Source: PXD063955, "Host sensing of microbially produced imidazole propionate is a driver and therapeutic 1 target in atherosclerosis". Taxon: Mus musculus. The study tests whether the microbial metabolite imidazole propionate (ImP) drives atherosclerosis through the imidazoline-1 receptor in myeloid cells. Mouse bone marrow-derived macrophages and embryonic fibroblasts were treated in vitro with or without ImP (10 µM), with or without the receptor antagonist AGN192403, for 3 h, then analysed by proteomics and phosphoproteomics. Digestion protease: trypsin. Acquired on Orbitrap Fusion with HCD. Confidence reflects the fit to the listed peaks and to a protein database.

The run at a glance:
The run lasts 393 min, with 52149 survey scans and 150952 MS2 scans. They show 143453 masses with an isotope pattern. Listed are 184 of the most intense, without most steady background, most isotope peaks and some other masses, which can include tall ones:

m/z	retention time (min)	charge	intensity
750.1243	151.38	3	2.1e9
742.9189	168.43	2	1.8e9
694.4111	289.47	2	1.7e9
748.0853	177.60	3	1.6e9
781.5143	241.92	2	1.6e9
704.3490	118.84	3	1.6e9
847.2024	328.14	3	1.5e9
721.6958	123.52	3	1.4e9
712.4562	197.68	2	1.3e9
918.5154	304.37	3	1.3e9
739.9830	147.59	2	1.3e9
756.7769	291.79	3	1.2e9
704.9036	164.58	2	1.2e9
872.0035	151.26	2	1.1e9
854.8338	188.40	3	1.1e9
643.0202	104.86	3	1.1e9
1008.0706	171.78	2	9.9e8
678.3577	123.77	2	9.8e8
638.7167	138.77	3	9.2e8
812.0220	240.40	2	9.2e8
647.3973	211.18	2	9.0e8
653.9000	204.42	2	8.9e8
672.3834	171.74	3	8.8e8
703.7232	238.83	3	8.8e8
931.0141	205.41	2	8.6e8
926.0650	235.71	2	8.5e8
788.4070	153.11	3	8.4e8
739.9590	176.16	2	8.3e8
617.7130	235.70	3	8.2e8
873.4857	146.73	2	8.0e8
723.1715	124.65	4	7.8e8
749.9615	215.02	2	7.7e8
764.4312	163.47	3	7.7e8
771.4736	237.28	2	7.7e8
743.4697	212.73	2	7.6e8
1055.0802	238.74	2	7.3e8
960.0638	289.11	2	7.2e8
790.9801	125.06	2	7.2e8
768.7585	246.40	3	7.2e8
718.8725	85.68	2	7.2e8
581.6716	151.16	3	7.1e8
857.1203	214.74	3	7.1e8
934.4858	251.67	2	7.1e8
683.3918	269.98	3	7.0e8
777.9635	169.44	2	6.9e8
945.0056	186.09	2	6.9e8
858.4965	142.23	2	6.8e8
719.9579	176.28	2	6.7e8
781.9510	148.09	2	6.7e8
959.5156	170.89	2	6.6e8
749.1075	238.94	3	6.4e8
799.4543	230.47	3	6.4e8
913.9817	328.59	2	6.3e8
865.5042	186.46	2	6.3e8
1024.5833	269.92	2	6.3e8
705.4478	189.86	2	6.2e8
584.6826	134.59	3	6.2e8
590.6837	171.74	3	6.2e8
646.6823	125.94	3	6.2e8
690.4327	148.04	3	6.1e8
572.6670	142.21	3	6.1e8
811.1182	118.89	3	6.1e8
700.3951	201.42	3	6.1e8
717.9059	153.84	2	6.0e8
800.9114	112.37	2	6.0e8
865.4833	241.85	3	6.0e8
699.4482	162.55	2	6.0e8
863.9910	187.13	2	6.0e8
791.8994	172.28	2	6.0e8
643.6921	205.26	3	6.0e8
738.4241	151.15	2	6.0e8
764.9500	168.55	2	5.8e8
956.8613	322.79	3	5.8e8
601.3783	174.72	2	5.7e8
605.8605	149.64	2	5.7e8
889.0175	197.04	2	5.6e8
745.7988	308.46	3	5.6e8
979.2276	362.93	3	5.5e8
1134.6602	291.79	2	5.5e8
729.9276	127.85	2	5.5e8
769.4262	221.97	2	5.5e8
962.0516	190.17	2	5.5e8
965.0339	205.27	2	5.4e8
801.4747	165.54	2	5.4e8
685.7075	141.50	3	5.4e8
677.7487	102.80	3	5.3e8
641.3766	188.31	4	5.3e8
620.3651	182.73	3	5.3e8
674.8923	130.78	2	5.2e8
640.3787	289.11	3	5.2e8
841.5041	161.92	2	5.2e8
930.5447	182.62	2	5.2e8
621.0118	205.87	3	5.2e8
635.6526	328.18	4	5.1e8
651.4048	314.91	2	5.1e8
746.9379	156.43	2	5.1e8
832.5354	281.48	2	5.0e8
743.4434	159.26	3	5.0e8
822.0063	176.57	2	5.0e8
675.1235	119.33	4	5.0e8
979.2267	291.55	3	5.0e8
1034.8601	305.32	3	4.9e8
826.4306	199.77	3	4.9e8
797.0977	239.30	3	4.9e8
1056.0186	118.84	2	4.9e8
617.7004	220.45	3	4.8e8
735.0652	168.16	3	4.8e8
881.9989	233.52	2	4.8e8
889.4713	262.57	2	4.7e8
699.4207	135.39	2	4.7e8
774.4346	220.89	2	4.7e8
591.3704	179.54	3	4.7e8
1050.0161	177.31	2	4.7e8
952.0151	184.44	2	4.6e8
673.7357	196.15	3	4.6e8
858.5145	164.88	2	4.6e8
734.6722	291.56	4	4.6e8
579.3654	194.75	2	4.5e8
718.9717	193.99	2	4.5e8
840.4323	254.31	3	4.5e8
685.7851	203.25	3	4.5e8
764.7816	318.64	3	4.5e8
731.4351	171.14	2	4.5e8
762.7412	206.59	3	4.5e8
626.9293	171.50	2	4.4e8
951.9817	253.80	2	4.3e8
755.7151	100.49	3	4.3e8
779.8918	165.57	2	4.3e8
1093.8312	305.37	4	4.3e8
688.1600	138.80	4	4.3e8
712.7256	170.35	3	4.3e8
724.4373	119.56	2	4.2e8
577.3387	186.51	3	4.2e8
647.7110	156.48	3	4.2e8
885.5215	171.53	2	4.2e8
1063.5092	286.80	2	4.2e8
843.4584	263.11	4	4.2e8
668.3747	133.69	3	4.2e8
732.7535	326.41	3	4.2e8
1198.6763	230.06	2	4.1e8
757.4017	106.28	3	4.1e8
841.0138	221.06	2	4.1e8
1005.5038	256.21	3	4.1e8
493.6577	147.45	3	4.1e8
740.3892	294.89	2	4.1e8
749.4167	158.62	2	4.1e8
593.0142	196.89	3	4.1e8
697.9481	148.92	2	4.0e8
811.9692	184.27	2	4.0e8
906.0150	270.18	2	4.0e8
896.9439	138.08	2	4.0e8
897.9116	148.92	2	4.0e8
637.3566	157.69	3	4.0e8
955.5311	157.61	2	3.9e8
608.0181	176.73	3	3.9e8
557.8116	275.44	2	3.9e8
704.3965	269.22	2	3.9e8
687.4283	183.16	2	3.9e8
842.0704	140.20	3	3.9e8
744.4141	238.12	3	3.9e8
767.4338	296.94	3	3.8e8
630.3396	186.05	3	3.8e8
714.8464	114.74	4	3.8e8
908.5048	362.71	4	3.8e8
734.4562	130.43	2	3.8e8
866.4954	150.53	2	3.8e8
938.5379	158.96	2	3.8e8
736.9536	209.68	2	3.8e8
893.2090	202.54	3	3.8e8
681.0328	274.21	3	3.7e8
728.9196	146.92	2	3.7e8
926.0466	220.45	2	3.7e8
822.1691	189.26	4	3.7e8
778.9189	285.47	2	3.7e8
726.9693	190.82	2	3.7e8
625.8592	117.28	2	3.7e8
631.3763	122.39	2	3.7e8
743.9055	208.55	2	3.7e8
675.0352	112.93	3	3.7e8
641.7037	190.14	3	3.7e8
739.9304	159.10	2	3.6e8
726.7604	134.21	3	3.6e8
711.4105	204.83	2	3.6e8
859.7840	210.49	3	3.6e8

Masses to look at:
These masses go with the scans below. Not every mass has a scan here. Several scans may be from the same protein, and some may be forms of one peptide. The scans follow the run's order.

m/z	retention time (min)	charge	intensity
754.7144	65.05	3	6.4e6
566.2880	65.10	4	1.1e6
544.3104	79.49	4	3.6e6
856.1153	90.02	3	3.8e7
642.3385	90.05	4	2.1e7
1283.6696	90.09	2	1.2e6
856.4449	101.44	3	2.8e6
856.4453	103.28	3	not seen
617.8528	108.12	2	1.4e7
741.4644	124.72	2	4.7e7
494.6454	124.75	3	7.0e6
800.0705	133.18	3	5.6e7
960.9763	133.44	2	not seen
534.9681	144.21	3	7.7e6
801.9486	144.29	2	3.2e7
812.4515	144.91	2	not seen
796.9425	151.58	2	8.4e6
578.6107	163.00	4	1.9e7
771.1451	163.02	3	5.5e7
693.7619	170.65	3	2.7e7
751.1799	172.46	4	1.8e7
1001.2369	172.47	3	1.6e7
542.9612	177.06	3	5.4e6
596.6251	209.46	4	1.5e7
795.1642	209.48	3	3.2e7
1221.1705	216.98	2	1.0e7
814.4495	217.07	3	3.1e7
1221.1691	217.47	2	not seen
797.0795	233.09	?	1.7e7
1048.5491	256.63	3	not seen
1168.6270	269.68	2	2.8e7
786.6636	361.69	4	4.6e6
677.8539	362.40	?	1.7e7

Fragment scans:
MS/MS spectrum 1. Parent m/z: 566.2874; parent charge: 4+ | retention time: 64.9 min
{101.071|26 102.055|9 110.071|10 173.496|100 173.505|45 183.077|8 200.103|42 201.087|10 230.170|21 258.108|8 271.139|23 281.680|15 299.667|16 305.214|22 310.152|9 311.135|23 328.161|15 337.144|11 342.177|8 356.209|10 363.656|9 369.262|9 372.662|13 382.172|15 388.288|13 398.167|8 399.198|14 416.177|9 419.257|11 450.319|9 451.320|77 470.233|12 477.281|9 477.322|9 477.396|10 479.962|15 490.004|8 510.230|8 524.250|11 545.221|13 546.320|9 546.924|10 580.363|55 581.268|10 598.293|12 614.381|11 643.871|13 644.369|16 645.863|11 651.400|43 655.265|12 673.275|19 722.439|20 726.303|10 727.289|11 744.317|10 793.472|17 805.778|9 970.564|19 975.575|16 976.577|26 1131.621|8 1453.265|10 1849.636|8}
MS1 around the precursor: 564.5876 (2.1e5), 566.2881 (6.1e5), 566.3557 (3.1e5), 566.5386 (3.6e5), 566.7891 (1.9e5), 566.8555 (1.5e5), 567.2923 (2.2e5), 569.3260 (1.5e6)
Peak identities:
- 101.071: a1
- 102.055: imm(E)
- 271.139: AQA internal
- 281.680: y2-H2O(2+)
- 305.214: cleaved tag
- 328.161: QAQ internal
- 342.177: AQAA internal
- 398.167: b4-H2O
- 399.198: QAQA internal
- 416.177: b4
- 451.320: y1
- 545.221: b5
- 580.363: y2
- 651.400: y3
- 655.265: b6-H2O
- 673.275: b6
- 722.439: y4
- 726.303: b7-H2O
- 727.289: b7-NH3
- 744.317: b7
- 793.472: y5
ID: QSAEEQAQAQAQAQAAAEK(tmtpro), high, 98%
From: Plectin (Plec, Q9QXS1)

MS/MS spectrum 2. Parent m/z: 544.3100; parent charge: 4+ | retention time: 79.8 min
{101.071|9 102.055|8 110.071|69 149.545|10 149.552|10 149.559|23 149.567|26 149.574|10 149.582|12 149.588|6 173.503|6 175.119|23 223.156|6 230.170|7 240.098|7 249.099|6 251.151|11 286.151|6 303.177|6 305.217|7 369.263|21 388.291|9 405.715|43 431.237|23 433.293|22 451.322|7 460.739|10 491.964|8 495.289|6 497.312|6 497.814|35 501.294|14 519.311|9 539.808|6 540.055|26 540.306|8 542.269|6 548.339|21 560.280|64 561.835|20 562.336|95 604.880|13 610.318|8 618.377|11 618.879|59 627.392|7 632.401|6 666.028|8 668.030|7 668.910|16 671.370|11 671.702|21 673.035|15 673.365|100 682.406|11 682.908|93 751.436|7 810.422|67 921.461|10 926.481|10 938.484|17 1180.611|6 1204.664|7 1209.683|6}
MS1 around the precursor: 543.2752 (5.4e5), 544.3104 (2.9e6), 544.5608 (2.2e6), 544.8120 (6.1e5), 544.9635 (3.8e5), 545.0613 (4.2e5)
Peak identities:
- 101.071: imm(Q)
- 102.055: imm(E)
- 110.071: imm(H)
- 175.119: y1
- 223.156: HL-CO internal
- 251.151: HL internal
- 286.151: y2-NH3
- 303.177: y2
- 305.217: cleaved tag
- 369.263: b1(2+)
- 405.715: y6(2+)
- 431.237: y3
- 433.293: b2(2+)
- 460.739: y7-H2O(2+)
- 497.814: b3(2+)
- 501.294: b7(3+)
- 539.808: precursor-H2O(4+)
- 540.055: precursor-NH3(4+)
- 540.306: precursor-NH3(4+) isotope
- 542.269: y4-H2O
- 560.280: y4
- 562.336: b4(2+)
- 618.879: b5(2+)
- 673.365: y5
- 682.908: b6(2+)
- 751.436: b7(2+)
- 810.422: y6
- 921.461: y7-NH3
- 938.484: y7
- 1180.611: y9
ID: (tmtpro)-K(tmtpro)QEELQHLEQQR, high, 99%
From: Plectin (Plec, Q9QXS1)

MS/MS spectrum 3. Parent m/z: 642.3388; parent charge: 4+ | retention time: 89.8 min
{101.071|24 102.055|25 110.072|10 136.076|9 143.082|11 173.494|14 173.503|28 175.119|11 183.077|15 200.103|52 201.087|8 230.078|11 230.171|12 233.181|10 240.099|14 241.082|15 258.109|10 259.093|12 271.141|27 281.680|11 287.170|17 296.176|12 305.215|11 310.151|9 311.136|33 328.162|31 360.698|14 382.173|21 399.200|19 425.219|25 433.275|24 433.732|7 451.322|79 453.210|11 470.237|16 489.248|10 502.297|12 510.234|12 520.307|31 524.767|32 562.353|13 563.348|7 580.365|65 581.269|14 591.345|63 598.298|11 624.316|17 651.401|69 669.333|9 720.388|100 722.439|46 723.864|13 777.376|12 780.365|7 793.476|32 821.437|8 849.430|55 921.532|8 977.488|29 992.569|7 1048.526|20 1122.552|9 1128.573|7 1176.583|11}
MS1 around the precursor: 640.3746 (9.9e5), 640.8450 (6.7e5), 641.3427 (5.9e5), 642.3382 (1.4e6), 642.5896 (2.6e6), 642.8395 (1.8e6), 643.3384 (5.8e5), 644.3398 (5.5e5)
Against scan 1, the neutral mass is about 304.21 Da heavier. The peaks in common include that scan's y1, y2, y3, y4 and y5. Moved by the same mass: that scan's b4 to 720.388, b5 to 849.430, b6 to 977.488, b7 to 1048.526.
Peak identities:
- 101.071: imm(Q)
- 102.055: imm(E)
- 143.082: AA internal
- 183.077: AE-H2O internal
- 200.103: QA internal
- 201.087: AE internal
- 240.099: EQ-H2O internal
- 241.082: EE-H2O internal
- 258.109: EQ internal
- 259.093: EE internal
- 271.141: AQA internal
- 281.680: y2-H2O(2+)
- 305.215: cleaved tag
- 328.162: QAQ internal
- 399.200: QAQA internal
- 433.275: b1
- 451.322: y1
- 502.297: b2-H2O
- 520.307: b2
- 562.353: y2-H2O
- 563.348: a3
- 580.365: y2
- 591.345: b3
- 651.401: y3
- 720.388: b4
- 722.439: y4
- 793.476: y5
- 821.437: a5
- 849.430: b5
- 921.532: y6
- 977.488: b6
- 992.569: y7
- 1048.526: b7
- 1176.583: b8
ID: (tmtpro)-QSAEEQAQAQAQAQAAAEK(tmtpro), high, 99%
From: Plectin (Plec, Q9QXS1)

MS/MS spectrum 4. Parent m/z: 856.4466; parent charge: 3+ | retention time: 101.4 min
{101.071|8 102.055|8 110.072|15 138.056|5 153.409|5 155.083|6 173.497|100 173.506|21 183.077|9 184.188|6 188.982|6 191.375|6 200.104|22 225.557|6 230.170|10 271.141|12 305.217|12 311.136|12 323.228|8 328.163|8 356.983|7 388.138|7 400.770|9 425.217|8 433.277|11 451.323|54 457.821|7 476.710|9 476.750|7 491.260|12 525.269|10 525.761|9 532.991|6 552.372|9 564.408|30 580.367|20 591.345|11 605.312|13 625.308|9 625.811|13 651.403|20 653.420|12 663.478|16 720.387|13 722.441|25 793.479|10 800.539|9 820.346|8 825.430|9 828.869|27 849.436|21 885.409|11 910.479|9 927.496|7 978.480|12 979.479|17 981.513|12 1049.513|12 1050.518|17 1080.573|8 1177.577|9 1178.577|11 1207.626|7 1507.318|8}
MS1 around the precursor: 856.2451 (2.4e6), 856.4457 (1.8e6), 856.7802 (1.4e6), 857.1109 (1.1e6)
Relative to scan 3, this peptide measures about 0.99 Da heavier. The peaks in common include scan 3's b3, b4, b5, y1, y2, y3, y4 and y5. Moved by the same mass: that scan's b6 to 978.480, b7 to 1049.513, b8 to 1177.577.
Peak identities:
- 101.071: imm(Q)
- 102.055: imm(E)
- 271.141: AQA internal
- 305.217: cleaved tag
- 328.163: QAQ internal
- 388.138: EEQ(deam) internal
- 433.277: b1
- 451.323: y1
- 580.367: y2
- 591.345: b3
- 651.403: y3
- 720.387: b4
- 722.441: y4
- 793.479: y5
- 849.436: b5
- 978.480: b6
- 1049.513: b7
- 1177.577: b8
- 1178.577: b8 isotope
ID: (tmtpro)-QSAEEQ(deam)AQAQAQAQAAAEK(tmtpro), high, 99%
From: Plectin (Plec, Q9QXS1)

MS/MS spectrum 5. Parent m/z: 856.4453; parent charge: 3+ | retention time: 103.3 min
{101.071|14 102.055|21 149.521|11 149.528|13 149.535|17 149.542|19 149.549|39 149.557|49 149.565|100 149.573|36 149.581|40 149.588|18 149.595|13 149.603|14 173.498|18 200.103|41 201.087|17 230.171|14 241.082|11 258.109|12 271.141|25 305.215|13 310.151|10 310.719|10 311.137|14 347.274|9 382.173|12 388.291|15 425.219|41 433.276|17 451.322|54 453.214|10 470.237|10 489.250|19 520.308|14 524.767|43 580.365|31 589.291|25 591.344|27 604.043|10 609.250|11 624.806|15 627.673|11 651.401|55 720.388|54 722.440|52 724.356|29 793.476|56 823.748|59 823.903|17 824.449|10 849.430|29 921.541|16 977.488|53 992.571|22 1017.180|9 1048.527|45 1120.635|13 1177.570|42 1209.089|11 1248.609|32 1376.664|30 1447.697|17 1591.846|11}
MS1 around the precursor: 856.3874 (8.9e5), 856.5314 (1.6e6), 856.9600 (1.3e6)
The same precursor as scan 4, but 2 min later. A modification may sit on another residue here, which would move the fragments between the two sites. Recurring here: that scan's b4, b5, b8, y1, y2, y3, y4 and y5.
Peak identities:
- 101.071: imm(Q)
- 102.055: imm(E)
- 200.103: QA internal
- 201.087: AE internal
- 258.109: EQ internal
- 271.141: AQA internal
- 305.215: cleaved tag
- 433.276: b1
- 451.322: y1
- 520.308: b2
- 580.365: y2
- 591.344: b3
- 651.401: y3
- 720.388: b4
- 722.440: y4
- 793.476: y5
- 849.430: b5
- 921.541: y6
- 977.488: b6
- 992.571: y7
- 1048.527: b7
- 1120.635: y8
- 1177.570: b8
- 1248.609: b9
- 1376.664: b10
- 1447.697: b11
ID: (tmtpro)-QSAEEQAQ(deam)AQAQAQAAAEK(tmtpro), high, 99%
From: Plectin (Plec, Q9QXS1)

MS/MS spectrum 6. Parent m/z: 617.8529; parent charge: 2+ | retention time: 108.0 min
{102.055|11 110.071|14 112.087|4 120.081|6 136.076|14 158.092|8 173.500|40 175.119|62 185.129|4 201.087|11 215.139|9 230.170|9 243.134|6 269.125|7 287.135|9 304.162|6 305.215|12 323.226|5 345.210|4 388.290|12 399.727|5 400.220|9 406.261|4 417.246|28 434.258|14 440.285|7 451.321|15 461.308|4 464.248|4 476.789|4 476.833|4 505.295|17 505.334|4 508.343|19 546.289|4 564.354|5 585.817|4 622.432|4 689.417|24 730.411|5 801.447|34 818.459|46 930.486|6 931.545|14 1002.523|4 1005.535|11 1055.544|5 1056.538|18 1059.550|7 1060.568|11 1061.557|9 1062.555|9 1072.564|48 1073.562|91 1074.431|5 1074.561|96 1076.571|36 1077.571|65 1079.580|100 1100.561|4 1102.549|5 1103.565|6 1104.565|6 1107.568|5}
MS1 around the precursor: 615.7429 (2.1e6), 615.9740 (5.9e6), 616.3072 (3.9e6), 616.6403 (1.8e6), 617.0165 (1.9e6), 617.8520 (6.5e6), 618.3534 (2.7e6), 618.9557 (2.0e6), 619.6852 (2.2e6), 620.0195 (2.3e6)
Peak identities:
- 102.055: imm(E)
- 112.087: imm(R-NH3)
- 158.092: y1-NH3
- 175.119: y1
- 287.135: y2-NH3
- 304.162: y2
- 305.215: cleaved tag
- 400.220: y3-NH3
- 406.261: a1
- 417.246: y3
- 434.258: b1
- 505.295: b2
- 546.289: y4
- 689.417: b4
- 730.411: y6
- 801.447: y7
- 818.459: b5
- 931.545: b6
ID: (tmtpro)-EAIAELER, high, 99%
From: Plectin (Plec, Q9QXS1)

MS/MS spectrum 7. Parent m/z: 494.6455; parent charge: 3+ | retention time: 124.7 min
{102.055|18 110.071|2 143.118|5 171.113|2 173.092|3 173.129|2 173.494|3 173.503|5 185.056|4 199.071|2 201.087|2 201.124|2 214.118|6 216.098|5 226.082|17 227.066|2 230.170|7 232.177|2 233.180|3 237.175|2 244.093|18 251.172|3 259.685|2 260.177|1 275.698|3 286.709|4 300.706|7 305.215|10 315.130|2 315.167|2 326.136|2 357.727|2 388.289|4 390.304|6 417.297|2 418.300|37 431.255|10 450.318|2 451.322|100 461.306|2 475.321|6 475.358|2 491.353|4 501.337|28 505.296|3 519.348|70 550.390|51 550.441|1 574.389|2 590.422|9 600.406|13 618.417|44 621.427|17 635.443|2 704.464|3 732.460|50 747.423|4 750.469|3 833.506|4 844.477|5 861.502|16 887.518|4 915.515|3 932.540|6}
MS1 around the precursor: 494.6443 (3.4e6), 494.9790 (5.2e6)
Peak identities:
- 102.055: imm(E)
- 143.118: AV-CO internal
- 171.113: AV internal
- 173.092: EA-CO internal
- 173.129: TV-CO internal
- 201.087: EA internal
- 201.124: TV internal
- 214.118: VN internal
- 216.098: NE-CO internal
- 226.082: NE-H2O internal
- 244.093: NE internal
- 275.698: y2(2+)
- 305.215: cleaved tag
- 315.130: NEA internal
- 315.167: TVN internal
- 390.304: a1
- 418.300: b1
- 451.322: y1
- 491.353: a2
- 501.337: b2-H2O
- 519.348: b2
- 550.390: y2
- 590.422: a3
- 600.406: b3-H2O
- 618.417: b3
- 621.427: y3
- 704.464: a4
- 732.460: b4
- 750.469: y4
- 833.506: a5
- 844.477: b5-NH3
- 861.502: b5
- 915.515: b6-NH3
- 932.540: b6
ID: (tmtpro)-LTVNEAVK(tmtpro), high, 99%
From: Plectin (Plec, Q9QXS1)

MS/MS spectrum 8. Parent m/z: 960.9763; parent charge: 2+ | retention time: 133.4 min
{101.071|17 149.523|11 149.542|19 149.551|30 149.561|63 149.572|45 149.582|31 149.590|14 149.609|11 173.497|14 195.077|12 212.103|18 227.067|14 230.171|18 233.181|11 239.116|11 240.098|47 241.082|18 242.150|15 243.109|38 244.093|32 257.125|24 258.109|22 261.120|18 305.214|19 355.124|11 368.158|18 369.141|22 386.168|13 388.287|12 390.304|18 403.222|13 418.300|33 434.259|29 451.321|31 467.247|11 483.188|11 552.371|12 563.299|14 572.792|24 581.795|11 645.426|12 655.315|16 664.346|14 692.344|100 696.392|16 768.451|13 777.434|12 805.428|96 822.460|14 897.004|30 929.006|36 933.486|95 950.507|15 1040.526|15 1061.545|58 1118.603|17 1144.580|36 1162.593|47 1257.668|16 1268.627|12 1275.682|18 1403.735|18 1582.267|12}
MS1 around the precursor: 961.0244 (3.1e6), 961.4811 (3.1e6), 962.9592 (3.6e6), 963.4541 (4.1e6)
Peak identities:
- 101.071: imm(Q)
- 243.109: y2-H2O
- 244.093: y2-NH3
- 261.120: y2
- 305.214: cleaved tag
- 368.158: QQE-H2O internal
- 386.168: QQE internal
- 434.259: b1
- 563.299: b2
- 664.346: a3
- 692.344: b3
- 777.434: a4
- 805.428: b4
- 933.486: b5
- 1061.545: b6
- 1144.580: b7-H2O
- 1162.593: b7
- 1257.668: b8-H2O
- 1275.682: b8
- 1403.735: b9
ID: (tmtpro)-EEELQQTLQQEQN, high, 99%
From: Plectin (Plec, Q9QXS1)

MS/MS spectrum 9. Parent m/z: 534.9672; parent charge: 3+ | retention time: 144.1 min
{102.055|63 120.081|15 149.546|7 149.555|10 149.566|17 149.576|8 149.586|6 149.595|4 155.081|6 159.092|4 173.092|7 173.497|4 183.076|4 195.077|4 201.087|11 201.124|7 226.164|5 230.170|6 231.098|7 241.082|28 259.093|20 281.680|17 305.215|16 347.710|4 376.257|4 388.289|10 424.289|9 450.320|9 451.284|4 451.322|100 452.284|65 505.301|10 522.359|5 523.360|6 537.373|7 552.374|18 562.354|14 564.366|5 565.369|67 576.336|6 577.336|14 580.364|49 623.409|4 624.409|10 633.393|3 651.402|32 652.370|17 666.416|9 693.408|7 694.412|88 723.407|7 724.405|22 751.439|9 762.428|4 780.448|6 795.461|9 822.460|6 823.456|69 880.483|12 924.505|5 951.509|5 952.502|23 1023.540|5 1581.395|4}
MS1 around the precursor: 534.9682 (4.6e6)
Peak identities:
- 102.055: imm(E)
- 120.081: imm(F)
- 173.092: EA-CO internal
- 183.076: EA-H2O internal
- 201.087: EA internal
- 226.164: y1(2+)
- 231.098: EE-CO internal
- 241.082: EE-H2O internal
- 259.093: EE internal
- 281.680: y2-H2O(2+)
- 305.215: cleaved tag
- 424.289: a1
- 451.322: y1
- 452.284: b1
- 537.373: a2
- 562.354: y2-H2O
- 565.369: b2
- 580.364: y2
- 633.393: y3-H2O
- 651.402: y3
- 666.416: a3
- 694.412: b3
- 762.428: y4-H2O
- 780.448: y4
- 795.461: a4
- 823.456: b4
- 924.505: a5
- 952.502: b5
- 1023.540: b6
ID: (tmtpro)-FLEEEAEK(tmtpro), high, 99%
From: Plectin (Plec, Q9QXS1)

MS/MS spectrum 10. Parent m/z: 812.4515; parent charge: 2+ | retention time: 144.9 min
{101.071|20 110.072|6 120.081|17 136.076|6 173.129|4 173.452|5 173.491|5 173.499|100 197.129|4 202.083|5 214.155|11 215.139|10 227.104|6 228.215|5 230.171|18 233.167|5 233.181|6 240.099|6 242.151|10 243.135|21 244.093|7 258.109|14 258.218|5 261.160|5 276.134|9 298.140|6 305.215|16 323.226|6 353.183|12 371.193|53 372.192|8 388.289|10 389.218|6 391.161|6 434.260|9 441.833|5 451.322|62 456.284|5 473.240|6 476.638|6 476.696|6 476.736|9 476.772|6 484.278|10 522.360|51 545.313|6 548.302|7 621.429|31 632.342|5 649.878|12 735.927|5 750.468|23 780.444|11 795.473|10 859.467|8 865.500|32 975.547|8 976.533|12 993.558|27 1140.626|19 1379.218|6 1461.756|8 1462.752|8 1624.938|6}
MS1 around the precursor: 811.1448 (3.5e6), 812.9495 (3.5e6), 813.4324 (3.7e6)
Peak identities:
- 101.071: imm(Q)
- 120.081: imm(F)
- 214.155: QL-CO internal
- 215.139: a2
- 233.167: LF-CO internal
- 240.099: EQ-H2O internal
- 242.151: QL internal
- 243.135: b2
- 244.093: QD internal
- 258.109: EQ internal
- 261.160: LF internal
- 276.134: FQ internal
- 305.215: cleaved tag
- 353.183: b3-H2O
- 371.193: b3
- 389.218: QLF internal
- 391.161: FQD internal
- 451.322: y1
- 456.284: a4
- 484.278: b4
- 522.360: y2
- 621.429: y3
- 750.468: y4
- 865.500: y5
- 975.547: y6-H2O
- 976.533: y6-NH3
- 993.558: y6
- 1140.626: y7
ID: LEQLFQDEVAK(tmtpro), high, 99%
From: Plectin (Plec, Q9QXS1)

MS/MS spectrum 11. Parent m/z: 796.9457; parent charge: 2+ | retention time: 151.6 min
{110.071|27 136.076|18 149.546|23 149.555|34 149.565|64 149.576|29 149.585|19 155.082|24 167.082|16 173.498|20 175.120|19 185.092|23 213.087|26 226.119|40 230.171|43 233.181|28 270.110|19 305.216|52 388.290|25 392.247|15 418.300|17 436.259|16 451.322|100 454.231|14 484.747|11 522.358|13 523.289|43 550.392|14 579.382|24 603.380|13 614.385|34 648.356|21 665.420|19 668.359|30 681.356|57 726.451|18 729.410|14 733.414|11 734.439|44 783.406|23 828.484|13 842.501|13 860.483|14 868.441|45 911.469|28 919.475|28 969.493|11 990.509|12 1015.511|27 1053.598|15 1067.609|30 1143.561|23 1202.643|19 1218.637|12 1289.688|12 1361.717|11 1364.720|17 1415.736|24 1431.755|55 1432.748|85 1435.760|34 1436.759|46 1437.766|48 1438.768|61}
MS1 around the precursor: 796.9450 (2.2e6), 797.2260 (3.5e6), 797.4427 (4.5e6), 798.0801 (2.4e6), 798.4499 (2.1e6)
Peak identities: -
ID: no peptide assigned

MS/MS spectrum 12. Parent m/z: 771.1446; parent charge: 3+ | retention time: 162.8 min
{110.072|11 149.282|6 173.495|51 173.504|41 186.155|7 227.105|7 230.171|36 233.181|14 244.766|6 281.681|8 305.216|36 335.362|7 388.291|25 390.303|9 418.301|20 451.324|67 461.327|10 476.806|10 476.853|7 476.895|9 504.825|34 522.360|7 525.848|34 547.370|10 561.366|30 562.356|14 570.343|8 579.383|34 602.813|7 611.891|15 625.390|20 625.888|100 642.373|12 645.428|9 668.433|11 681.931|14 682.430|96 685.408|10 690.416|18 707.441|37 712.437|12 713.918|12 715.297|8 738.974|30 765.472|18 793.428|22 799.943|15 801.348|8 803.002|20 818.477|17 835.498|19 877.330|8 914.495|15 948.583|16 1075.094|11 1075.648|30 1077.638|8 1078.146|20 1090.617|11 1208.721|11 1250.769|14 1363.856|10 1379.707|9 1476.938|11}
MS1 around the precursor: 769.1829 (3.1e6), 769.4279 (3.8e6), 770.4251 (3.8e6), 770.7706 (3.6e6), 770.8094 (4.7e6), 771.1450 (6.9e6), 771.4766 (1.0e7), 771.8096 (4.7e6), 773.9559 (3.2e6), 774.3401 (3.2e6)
Peak identities:
- 281.681: y2-NH3(2+)
- 305.216: cleaved tag
- 390.303: a1
- 418.301: b1
- 451.324: y1
- 461.327: b3(2+)
- 525.848: b4(2+)
- 561.366: b5(2+)
- 562.356: y2-NH3
- 579.383: y2
- 625.888: b6(2+)
- 682.430: b7(2+)
- 690.416: y3-NH3
- 707.441: y3
- 738.974: b8(2+)
- 765.472: precursor-NH3(3+)
- 803.002: b9(2+)
- 818.477: y4-NH3
- 835.498: y4
- 948.583: y5
- 1250.769: b6
- 1363.856: b7
- 1476.938: b8
ID: (tmtpro)-LK(tmtpro)AEAELLQQQK(tmtpro), high, 99%
From: Plectin (Plec, Q9QXS1)

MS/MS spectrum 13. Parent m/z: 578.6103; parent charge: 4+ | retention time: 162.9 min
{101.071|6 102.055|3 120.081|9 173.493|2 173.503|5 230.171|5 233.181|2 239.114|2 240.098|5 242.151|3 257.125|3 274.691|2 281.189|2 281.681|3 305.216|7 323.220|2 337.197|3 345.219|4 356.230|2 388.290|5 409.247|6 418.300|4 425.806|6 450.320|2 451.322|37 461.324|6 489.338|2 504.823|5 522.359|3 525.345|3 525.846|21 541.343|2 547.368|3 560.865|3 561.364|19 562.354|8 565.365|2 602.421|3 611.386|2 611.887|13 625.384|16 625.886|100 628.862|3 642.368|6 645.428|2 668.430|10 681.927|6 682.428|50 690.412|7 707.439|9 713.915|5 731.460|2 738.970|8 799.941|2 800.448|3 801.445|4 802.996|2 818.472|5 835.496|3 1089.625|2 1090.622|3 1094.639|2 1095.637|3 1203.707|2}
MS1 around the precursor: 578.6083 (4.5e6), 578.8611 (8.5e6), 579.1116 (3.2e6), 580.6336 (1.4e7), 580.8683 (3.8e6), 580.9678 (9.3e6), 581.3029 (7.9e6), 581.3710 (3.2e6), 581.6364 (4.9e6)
The same neutral mass as scan 12, at another charge and at about the same time. The peaks in common include that scan's b5(2+), b6(2+), b7(2+), b8(2+), b9(2+), y1, y3 and y4.
Peak identities:
- 101.071: imm(Q)
- 102.055: imm(E)
- 242.151: LQ internal
- 257.125: QQ internal
- 281.681: y2-NH3(2+)
- 305.216: cleaved tag
- 418.300: b1
- 425.806: b2(2+)
- 451.322: y1
- 461.324: b3(2+)
- 525.846: b4(2+)
- 561.364: b5(2+)
- 562.354: y2-NH3
- 625.886: b6(2+)
- 682.428: b7(2+)
- 690.412: y3-NH3
- 707.439: y3
- 738.970: b8(2+)
- 802.996: b9(2+)
- 818.472: y4-NH3
- 835.496: y4
ID: (tmtpro)-LK(tmtpro)AEAELLQQQK(tmtpro), high, 99%
From: Plectin (Plec, Q9QXS1)

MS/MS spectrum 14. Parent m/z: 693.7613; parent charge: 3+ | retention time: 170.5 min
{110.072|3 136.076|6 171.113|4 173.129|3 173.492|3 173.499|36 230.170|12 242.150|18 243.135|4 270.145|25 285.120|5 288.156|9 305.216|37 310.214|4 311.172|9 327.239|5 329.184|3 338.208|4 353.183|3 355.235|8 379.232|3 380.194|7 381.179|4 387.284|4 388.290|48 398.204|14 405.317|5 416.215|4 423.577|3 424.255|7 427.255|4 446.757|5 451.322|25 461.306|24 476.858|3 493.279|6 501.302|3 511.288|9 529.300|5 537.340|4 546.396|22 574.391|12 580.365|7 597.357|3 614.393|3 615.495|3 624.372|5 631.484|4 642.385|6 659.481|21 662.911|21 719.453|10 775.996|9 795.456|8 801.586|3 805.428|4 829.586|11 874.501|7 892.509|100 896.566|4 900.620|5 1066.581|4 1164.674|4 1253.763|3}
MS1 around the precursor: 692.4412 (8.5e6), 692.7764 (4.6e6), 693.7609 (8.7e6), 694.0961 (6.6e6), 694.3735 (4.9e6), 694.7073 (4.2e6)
Peak identities:
- 171.113: GL internal
- 242.150: IAG internal
- 270.145: b3-H2O
- 288.156: b3
- 305.216: cleaved tag
- 329.184: SIAG internal
- 355.235: IAGL internal
- 398.204: b5-H2O
- 416.215: b5
- 446.757: y5(2+)
- 451.322: y1
- 501.302: a6
- 511.288: b6-H2O
- 529.300: b6
- 546.396: LK(tmtpro) internal
- 580.365: y2
- 614.393: a7
- 624.372: b7-H2O
- 642.385: b7
- 659.481: LLK(tmtpro) internal
- 662.911: y6(2+)
- 719.453: y7(2+)
- 775.996: y8(2+)
- 795.456: y4
- 874.501: y5-H2O
- 892.509: y5
- 896.566: y11(2+)
ID: SSIAGLLLK(tmtpro)PTNEK(tmtpro), high, 99%
From: Plectin (Plec, Q9QXS1)

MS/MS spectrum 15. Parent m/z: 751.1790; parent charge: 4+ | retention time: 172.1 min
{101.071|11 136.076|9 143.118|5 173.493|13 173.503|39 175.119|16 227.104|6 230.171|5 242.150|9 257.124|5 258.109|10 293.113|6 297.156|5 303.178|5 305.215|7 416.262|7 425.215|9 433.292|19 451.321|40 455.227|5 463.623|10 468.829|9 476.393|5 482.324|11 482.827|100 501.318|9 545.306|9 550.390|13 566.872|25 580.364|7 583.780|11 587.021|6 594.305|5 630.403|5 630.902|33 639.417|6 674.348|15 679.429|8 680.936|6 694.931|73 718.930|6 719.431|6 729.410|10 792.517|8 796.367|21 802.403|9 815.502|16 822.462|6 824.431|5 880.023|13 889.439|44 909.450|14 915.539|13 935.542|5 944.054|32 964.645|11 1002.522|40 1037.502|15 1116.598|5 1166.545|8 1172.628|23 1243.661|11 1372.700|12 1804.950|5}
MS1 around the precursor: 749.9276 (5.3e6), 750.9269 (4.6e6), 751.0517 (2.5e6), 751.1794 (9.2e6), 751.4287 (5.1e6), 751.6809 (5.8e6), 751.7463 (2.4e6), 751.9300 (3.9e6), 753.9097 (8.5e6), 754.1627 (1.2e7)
Peak identities:
- 101.071: imm(Q)
- 175.119: y1
- 242.150: QL internal
- 257.124: QQ internal
- 258.109: QE internal
- 297.156: PAQ internal
- 303.178: y2
- 305.215: cleaved tag
- 416.262: y3
- 425.215: PAQQ internal
- 433.292: b2(2+)
- 482.827: b3(2+)
- 545.306: y4
- 566.872: b5(2+)
- 630.902: b6(2+)
- 674.348: y5
- 694.931: b7(2+)
- 802.403: y6
- 815.502: b9(2+)
- 880.023: b10(2+)
- 889.439: y7
- 915.539: b11(2+)
- 935.542: b12-NH3(2+)
- 944.054: b12(2+)
- 964.645: b3
- 1002.522: y8
- 1172.628: y10
- 1243.661: y11
- 1372.700: y12
ID: (tmtpro)-QK(tmtpro)VPAQQLQEAGILSQEELQR, high, 99%
From: Plectin (Plec, Q9QXS1)

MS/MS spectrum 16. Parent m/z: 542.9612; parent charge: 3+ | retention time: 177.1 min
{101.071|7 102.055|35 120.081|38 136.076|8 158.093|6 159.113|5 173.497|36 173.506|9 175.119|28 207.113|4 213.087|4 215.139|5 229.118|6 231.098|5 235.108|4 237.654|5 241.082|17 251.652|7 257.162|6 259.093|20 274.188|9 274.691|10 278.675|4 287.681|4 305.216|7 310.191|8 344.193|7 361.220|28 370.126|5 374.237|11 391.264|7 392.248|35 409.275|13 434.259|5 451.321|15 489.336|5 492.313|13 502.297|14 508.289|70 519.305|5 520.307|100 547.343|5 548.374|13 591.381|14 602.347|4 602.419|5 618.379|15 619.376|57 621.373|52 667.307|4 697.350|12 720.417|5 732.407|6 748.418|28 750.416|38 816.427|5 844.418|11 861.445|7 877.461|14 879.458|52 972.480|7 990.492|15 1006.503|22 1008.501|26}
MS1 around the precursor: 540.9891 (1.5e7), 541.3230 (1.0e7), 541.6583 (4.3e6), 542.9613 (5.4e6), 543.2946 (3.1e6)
Peak identities:
- 101.071: imm(Q)
- 102.055: imm(E)
- 120.081: imm(F)
- 158.093: y1-NH3
- 175.119: y1
- 207.113: FS-CO internal
- 229.118: VE internal
- 231.098: EE-CO internal
- 235.108: FS internal
- 241.082: EE-H2O internal
- 257.162: y2-NH3
- 259.093: EE internal
- 274.188: y2
- 305.216: cleaved tag
- 344.193: y3-NH3
- 361.220: y3
- 392.248: b1
- 492.313: a2
- 502.297: b2-H2O
- 508.289: y4
- 520.307: b2
- 591.381: a3
- 602.347: b3-NH3
- 619.376: b3
- 621.373: y5
- 732.407: y6-H2O
- 748.418: b4
- 750.416: y6
- 861.445: y7-H2O
- 877.461: b5
- 879.458: y7
- 990.492: y8-H2O
- 1006.503: b6
- 1008.501: y8
ID: (tmtpro)-SQVEEELFSVR, high, 99%
From: Plectin (Plec, Q9QXS1)

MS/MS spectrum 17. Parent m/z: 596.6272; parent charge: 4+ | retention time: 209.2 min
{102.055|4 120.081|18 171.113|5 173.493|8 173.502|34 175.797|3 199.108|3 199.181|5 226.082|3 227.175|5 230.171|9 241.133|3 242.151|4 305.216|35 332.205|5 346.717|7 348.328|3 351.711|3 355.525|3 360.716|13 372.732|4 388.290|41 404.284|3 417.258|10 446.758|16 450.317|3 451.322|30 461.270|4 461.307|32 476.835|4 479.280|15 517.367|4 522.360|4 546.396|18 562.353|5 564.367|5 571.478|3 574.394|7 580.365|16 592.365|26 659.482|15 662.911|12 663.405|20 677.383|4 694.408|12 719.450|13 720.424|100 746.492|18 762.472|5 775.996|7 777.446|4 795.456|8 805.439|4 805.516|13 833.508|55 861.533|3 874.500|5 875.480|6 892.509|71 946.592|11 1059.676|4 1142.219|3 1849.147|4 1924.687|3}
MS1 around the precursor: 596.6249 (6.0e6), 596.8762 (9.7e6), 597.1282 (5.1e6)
Relative to scan 14, the neutral mass is about 304.22 Da heavier. Recurring here: scan 14's y1, y2, y4, y5, y5(2+), y6(2+), y7(2+) and y8(2+). Moved by the same mass: scan 14's b3 to 592.365, b5 to 720.424, b6 to 833.508, b7 to 946.592.
Peak identities:
- 102.055: imm(E)
- 171.113: GL internal
- 199.108: PT internal
- 199.181: LL-CO internal
- 227.175: LL internal
- 242.151: IAG internal
- 305.216: cleaved tag
- 446.758: y5(2+)
- 451.322: y1
- 461.270: b2-H2O
- 479.280: b2
- 546.396: LK(tmtpro) internal
- 562.353: y2-H2O
- 564.367: a3
- 580.365: y2
- 592.365: b3
- 659.482: LLK(tmtpro) internal
- 662.911: y6(2+)
- 663.405: b4
- 677.383: y3-NH3
- 694.408: y3
- 719.450: y7(2+)
- 720.424: b5
- 746.492: b9(2+)
- 775.996: y8(2+)
- 777.446: y4-H2O
- 795.456: y4
- 805.516: a6
- 833.508: b6
- 874.500: y5-H2O
- 875.480: y5-NH3
- 892.509: y5
- 946.592: b7
- 1059.676: b8
ID: (tmtpro)-SSIAGLLLK(tmtpro)PTNEK(tmtpro), high, 99%
From: Plectin (Plec, Q9QXS1)

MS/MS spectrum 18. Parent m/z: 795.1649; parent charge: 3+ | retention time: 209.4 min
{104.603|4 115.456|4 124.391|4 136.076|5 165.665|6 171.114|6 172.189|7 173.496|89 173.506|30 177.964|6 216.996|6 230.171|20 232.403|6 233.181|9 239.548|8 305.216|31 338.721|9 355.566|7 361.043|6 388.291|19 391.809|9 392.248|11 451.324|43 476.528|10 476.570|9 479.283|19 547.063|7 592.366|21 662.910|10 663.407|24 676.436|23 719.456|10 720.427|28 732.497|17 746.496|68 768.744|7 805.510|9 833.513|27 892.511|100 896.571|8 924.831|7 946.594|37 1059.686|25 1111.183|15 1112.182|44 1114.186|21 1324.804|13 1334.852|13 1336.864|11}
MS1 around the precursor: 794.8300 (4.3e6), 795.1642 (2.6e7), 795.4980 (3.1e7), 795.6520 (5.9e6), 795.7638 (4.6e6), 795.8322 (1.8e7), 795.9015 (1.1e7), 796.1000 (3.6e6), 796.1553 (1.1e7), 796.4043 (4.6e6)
The same neutral mass as scan 17, in a different charge state and at about the same time. The peaks in common include that scan's b6, b7, b8, b9(2+), y1, y5, y6(2+) and y7(2+).
Peak identities:
- 171.114: GL internal
- 305.216: cleaved tag
- 392.248: b1
- 451.324: y1
- 479.283: b2
- 592.366: b3
- 662.910: y6(2+)
- 663.407: b4
- 719.456: y7(2+)
- 720.427: b5
- 746.496: b9(2+)
- 833.513: b6
- 892.511: y5
- 896.571: y11(2+)
- 946.594: b7
- 1059.686: b8
- 1324.804: y6
ID: (tmtpro)-SSIAGLLLK(tmtpro)PTNEK(tmtpro), high, 99%
From: Plectin (Plec, Q9QXS1)

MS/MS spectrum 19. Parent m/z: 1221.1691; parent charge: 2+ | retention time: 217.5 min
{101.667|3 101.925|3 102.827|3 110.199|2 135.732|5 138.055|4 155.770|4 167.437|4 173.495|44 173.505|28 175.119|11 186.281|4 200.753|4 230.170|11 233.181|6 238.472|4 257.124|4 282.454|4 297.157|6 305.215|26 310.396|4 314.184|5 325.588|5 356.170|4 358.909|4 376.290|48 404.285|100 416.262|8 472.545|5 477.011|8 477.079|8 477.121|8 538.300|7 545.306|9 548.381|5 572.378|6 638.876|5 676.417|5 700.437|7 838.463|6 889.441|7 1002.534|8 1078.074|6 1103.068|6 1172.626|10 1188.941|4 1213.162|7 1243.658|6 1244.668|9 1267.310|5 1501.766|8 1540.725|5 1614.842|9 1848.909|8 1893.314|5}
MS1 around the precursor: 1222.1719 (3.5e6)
Relative to scan 15, the neutral mass is about 560.36 Da lighter. Recurring here: that scan's y1, y3, y4, y7, y8, y10 and y11. Shifted by that mass: that scan's b3 to 404.285 (b1 here).
Peak identities:
- 175.119: y1
- 257.124: QQ internal
- 297.157: PAQ internal
- 305.215: cleaved tag
- 376.290: a1
- 404.285: b1
- 416.262: y3
- 538.300: PAQQL internal
- 545.306: y4
- 572.378: b3
- 700.437: b4
- 889.441: y7
- 1002.534: y8
- 1172.626: y10
- 1243.658: y11
- 1244.668: y11 isotope
ID: (tmtpro)-VPAQQLQEAGILSQEELQR, high, 99%
From: Plectin (Plec, Q9QXS1)

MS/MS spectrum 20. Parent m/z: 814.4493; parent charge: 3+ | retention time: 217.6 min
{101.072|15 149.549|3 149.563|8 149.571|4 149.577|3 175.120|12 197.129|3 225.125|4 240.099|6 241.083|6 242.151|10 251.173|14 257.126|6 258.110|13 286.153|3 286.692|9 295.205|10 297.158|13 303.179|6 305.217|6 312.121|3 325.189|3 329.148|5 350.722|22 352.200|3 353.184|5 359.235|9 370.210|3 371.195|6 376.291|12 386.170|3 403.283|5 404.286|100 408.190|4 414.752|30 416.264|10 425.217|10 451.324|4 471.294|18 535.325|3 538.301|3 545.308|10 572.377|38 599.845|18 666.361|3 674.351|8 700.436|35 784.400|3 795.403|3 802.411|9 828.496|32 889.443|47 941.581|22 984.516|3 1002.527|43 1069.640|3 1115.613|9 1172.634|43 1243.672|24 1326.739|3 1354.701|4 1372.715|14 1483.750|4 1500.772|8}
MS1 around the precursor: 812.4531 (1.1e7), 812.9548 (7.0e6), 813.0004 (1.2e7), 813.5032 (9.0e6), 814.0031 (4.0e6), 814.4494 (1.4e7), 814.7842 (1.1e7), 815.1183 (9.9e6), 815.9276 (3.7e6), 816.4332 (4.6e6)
Same neutral mass as scan 19, in a different charge state and at about the same time. The peaks in common include that scan's b4, y1, y3, y4, y7, y8, y10 and y11.
Peak identities:
- 101.072: imm(Q)
- 175.120: y1
- 240.099: QE-H2O internal
- 242.151: QL internal
- 257.126: QQ internal
- 258.110: QE internal
- 286.153: y2-NH3
- 297.158: PAQ internal
- 303.179: y2
- 305.217: cleaved tag
- 329.148: QEA internal
- 353.184: LQE-H2O internal
- 370.210: QQL internal
- 371.195: LQE internal
- 376.291: a1
- 386.170: QEAG internal
- 404.286: b1
- 416.264: y3
- 425.217: PAQQ internal
- 538.301: PAQQL internal
- 545.308: y4
- 572.377: b3
- 666.361: PAQQLQ internal
- 674.351: y5
- 700.436: b4
- 784.400: y6-H2O
- 802.411: y6
- 828.496: b5
- 889.443: y7
- 941.581: b6
- 984.516: y8-H2O
- 1002.527: y8
- 1069.640: b7
- 1115.613: y9
- 1172.634: y10
- 1243.672: y11
- 1326.739: b10
- 1354.701: y12-H2O
- 1372.715: y12
- 1483.750: y13-NH3
- 1500.772: y13
ID: (tmtpro)-VPAQQLQEAGILSQEELQR, high, 99%
From: Plectin (Plec, Q9QXS1)

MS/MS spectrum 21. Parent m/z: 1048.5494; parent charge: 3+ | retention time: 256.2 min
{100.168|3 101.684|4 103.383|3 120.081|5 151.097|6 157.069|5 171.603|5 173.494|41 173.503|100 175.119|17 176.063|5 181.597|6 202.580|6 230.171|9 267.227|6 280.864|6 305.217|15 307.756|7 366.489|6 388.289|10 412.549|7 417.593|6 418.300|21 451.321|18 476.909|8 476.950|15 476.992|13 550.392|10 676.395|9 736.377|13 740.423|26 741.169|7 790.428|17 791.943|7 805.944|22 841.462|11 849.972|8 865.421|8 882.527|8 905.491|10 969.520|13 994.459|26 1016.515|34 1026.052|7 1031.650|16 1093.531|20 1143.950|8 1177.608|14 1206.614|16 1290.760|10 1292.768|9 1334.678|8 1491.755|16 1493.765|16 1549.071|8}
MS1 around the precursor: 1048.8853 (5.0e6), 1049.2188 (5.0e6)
Peak identities:
- 120.081: imm(F)
- 175.119: y1
- 305.217: cleaved tag
- 418.300: b1
- 676.395: b6(2+)
- 736.377: y6
- 740.423: b7(2+)
- 790.428: b4
- 805.944: b8(2+)
- 841.462: b9(2+)
- 865.421: y7
- 905.491: b10(2+)
- 969.520: b11(2+)
- 994.459: y8
- 1026.052: b12(2+)
- 1093.531: y9
- 1177.608: y17(2+)
- 1206.614: y10
- 1334.678: y11
ID: (tmtpro)-LQEDK(tmtpro)EQMAQQLVEETQGFQR, high, 99%
From: Plectin (Plec, Q9QXS1)

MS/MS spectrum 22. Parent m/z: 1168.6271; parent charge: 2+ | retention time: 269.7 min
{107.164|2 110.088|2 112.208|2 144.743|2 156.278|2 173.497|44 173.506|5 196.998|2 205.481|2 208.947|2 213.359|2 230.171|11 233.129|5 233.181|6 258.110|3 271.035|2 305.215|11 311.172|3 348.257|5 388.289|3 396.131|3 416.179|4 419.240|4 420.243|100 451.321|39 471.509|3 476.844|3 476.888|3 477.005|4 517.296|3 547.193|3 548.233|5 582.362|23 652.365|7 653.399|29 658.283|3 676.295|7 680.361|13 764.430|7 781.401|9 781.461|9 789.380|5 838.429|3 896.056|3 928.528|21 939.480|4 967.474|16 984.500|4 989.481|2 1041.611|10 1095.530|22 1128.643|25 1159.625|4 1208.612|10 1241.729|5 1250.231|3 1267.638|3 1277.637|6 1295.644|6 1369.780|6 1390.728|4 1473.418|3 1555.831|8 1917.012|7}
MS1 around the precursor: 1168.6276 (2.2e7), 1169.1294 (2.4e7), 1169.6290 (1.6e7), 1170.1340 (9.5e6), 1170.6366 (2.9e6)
Peak identities:
- 258.110: EQ internal
- 305.215: cleaved tag
- 416.179: TGEQ internal
- 420.243: b1
- 451.321: y1
- 517.296: b2
- 548.233: PYTGE internal
- 582.362: y2
- 652.365: a3
- 653.399: y3
- 676.295: PYTGEQ internal
- 680.361: b3
- 764.430: y4-NH3
- 781.401: b4
- 781.461: y4
- 838.429: b5
- 928.528: y5
- 939.480: a6
- 967.474: b6
- 1041.611: y6
- 1095.530: b7
- 1128.643: y7
- 1159.625: precursor-H2O(2+)
- 1208.612: b8
- 1241.729: y8
- 1277.637: b9-H2O
- 1295.644: b9
- 1369.780: y9
- 1390.728: b10-H2O
- 1917.012: y14
ID: (tmtpro)-DPYTGEQISLFQAMK(tmtpro), high, 99%
From: Plectin (Plec, Q9QXS1)

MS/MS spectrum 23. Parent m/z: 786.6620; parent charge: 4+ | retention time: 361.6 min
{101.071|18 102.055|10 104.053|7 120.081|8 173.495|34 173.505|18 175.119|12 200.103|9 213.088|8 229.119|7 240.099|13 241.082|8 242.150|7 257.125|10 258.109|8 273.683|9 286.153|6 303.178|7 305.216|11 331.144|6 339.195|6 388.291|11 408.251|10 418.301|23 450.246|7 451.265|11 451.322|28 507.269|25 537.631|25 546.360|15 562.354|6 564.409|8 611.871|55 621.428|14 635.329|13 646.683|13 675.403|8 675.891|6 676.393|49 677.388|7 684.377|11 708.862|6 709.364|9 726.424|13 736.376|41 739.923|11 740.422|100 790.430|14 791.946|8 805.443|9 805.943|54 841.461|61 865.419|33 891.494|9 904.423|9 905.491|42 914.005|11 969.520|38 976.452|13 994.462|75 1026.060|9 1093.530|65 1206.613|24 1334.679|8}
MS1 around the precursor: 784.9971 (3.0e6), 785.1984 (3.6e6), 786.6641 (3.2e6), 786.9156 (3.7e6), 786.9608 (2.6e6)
The same neutral mass as scan 21, at another charge, but 105 min later. Recurring here: scan 21's b12(2+), y1, y6, y7, y8, y9, y10 and y11.
Peak identities:
- 101.071: imm(Q)
- 102.055: imm(E)
- 104.053: imm(M)
- 120.081: imm(F)
- 175.119: y1
- 200.103: AQ internal
- 229.119: VE internal
- 240.099: QE-H2O internal
- 242.150: QL internal
- 257.125: QQ internal
- 258.109: QE internal
- 286.153: y2-NH3
- 303.178: y2
- 305.216: cleaved tag
- 331.144: QMA internal
- 418.301: b1
- 450.246: y3
- 507.269: y4
- 546.360: b2
- 562.354: K(tmtpro)E internal
- 611.871: b5(2+)
- 635.329: y5
- 675.403: b3
- 676.393: b6(2+)
- 736.376: y6
- 740.422: b7(2+)
- 790.430: b4
- 805.443: QEDK(tmtpro) internal
- 805.943: b8(2+)
- 841.461: b9(2+)
- 865.419: y7
- 905.491: b10(2+)
- 969.520: b11(2+)
- 976.452: y8-H2O
- 994.462: y8
- 1026.060: b12(2+)
- 1093.530: y9
- 1206.613: y10
- 1334.679: y11
ID: (tmtpro)-LQEDK(tmtpro)EQMAQQLVEETQGFQR, high, 99%
From: Plectin (Plec, Q9QXS1)

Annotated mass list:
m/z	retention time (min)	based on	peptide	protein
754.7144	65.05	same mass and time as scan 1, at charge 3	QSAEEQAQAQAQAQAAAEK(tmtpro)	Plec
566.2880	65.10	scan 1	QSAEEQAQAQAQAQAAAEK(tmtpro)	Plec
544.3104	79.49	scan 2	(tmtpro)-K(tmtpro)QEELQHLEQQR	Plec
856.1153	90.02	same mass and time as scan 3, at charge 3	(tmtpro)-QSAEEQAQAQAQAQAAAEK(tmtpro)	Plec
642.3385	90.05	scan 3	(tmtpro)-QSAEEQAQAQAQAQAAAEK(tmtpro)	Plec
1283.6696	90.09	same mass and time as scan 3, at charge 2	(tmtpro)-QSAEEQAQAQAQAQAAAEK(tmtpro)	Plec
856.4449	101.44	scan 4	(tmtpro)-QSAEEQ(deam)AQAQAQAQAAAEK(tmtpro)	Plec
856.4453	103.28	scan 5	(tmtpro)-QSAEEQAQ(deam)AQAQAQAAAEK(tmtpro)	Plec
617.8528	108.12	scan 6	(tmtpro)-EAIAELER	Plec
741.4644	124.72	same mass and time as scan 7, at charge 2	(tmtpro)-LTVNEAVK(tmtpro)	Plec
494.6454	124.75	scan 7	(tmtpro)-LTVNEAVK(tmtpro)	Plec
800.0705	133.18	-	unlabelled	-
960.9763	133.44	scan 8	(tmtpro)-EEELQQTLQQEQN	Plec
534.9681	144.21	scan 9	(tmtpro)-FLEEEAEK(tmtpro)	Plec
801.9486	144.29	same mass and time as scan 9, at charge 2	(tmtpro)-FLEEEAEK(tmtpro)	Plec
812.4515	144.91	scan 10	LEQLFQDEVAK(tmtpro)	Plec
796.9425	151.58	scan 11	unlabelled	-
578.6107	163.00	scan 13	(tmtpro)-LK(tmtpro)AEAELLQQQK(tmtpro)	Plec
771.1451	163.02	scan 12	(tmtpro)-LK(tmtpro)AEAELLQQQK(tmtpro)	Plec
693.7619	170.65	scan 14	SSIAGLLLK(tmtpro)PTNEK(tmtpro)	Plec
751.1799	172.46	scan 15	(tmtpro)-QK(tmtpro)VPAQQLQEAGILSQEELQR	Plec
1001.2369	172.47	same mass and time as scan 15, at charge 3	(tmtpro)-QK(tmtpro)VPAQQLQEAGILSQEELQR	Plec
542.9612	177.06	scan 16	(tmtpro)-SQVEEELFSVR	Plec
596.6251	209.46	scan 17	(tmtpro)-SSIAGLLLK(tmtpro)PTNEK(tmtpro)	Plec
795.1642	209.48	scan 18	(tmtpro)-SSIAGLLLK(tmtpro)PTNEK(tmtpro)	Plec
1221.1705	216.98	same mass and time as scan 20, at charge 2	(tmtpro)-VPAQQLQEAGILSQEELQR	Plec
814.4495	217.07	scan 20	(tmtpro)-VPAQQLQEAGILSQEELQR	Plec
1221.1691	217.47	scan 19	(tmtpro)-VPAQQLQEAGILSQEELQR	Plec
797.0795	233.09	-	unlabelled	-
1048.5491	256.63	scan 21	(tmtpro)-LQEDK(tmtpro)EQMAQQLVEETQGFQR	Plec
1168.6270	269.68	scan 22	(tmtpro)-DPYTGEQISLFQAMK(tmtpro)	Plec
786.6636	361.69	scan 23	(tmtpro)-LQEDK(tmtpro)EQMAQQLVEETQGFQR	Plec
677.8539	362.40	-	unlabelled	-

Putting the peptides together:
- Scans 1, 2, 3, 4, 5, 6, 7, 8, 9, 10, 12, 13, 14, 15, 16, 17, 18, 19, 20, 21, 22 and 23: 14 peptides of Plectin (Plec, Q9QXS1). These scans cover residues 2207-2219, 2264-2282, 2369-2379, 2410-2417, 2470-2481, 2491-2511, 2595-2602, 2661-2671, 2714-2725, 2795-2815, 2840-2853, 2892-2899 and 2923-2937 of its 4691 residues.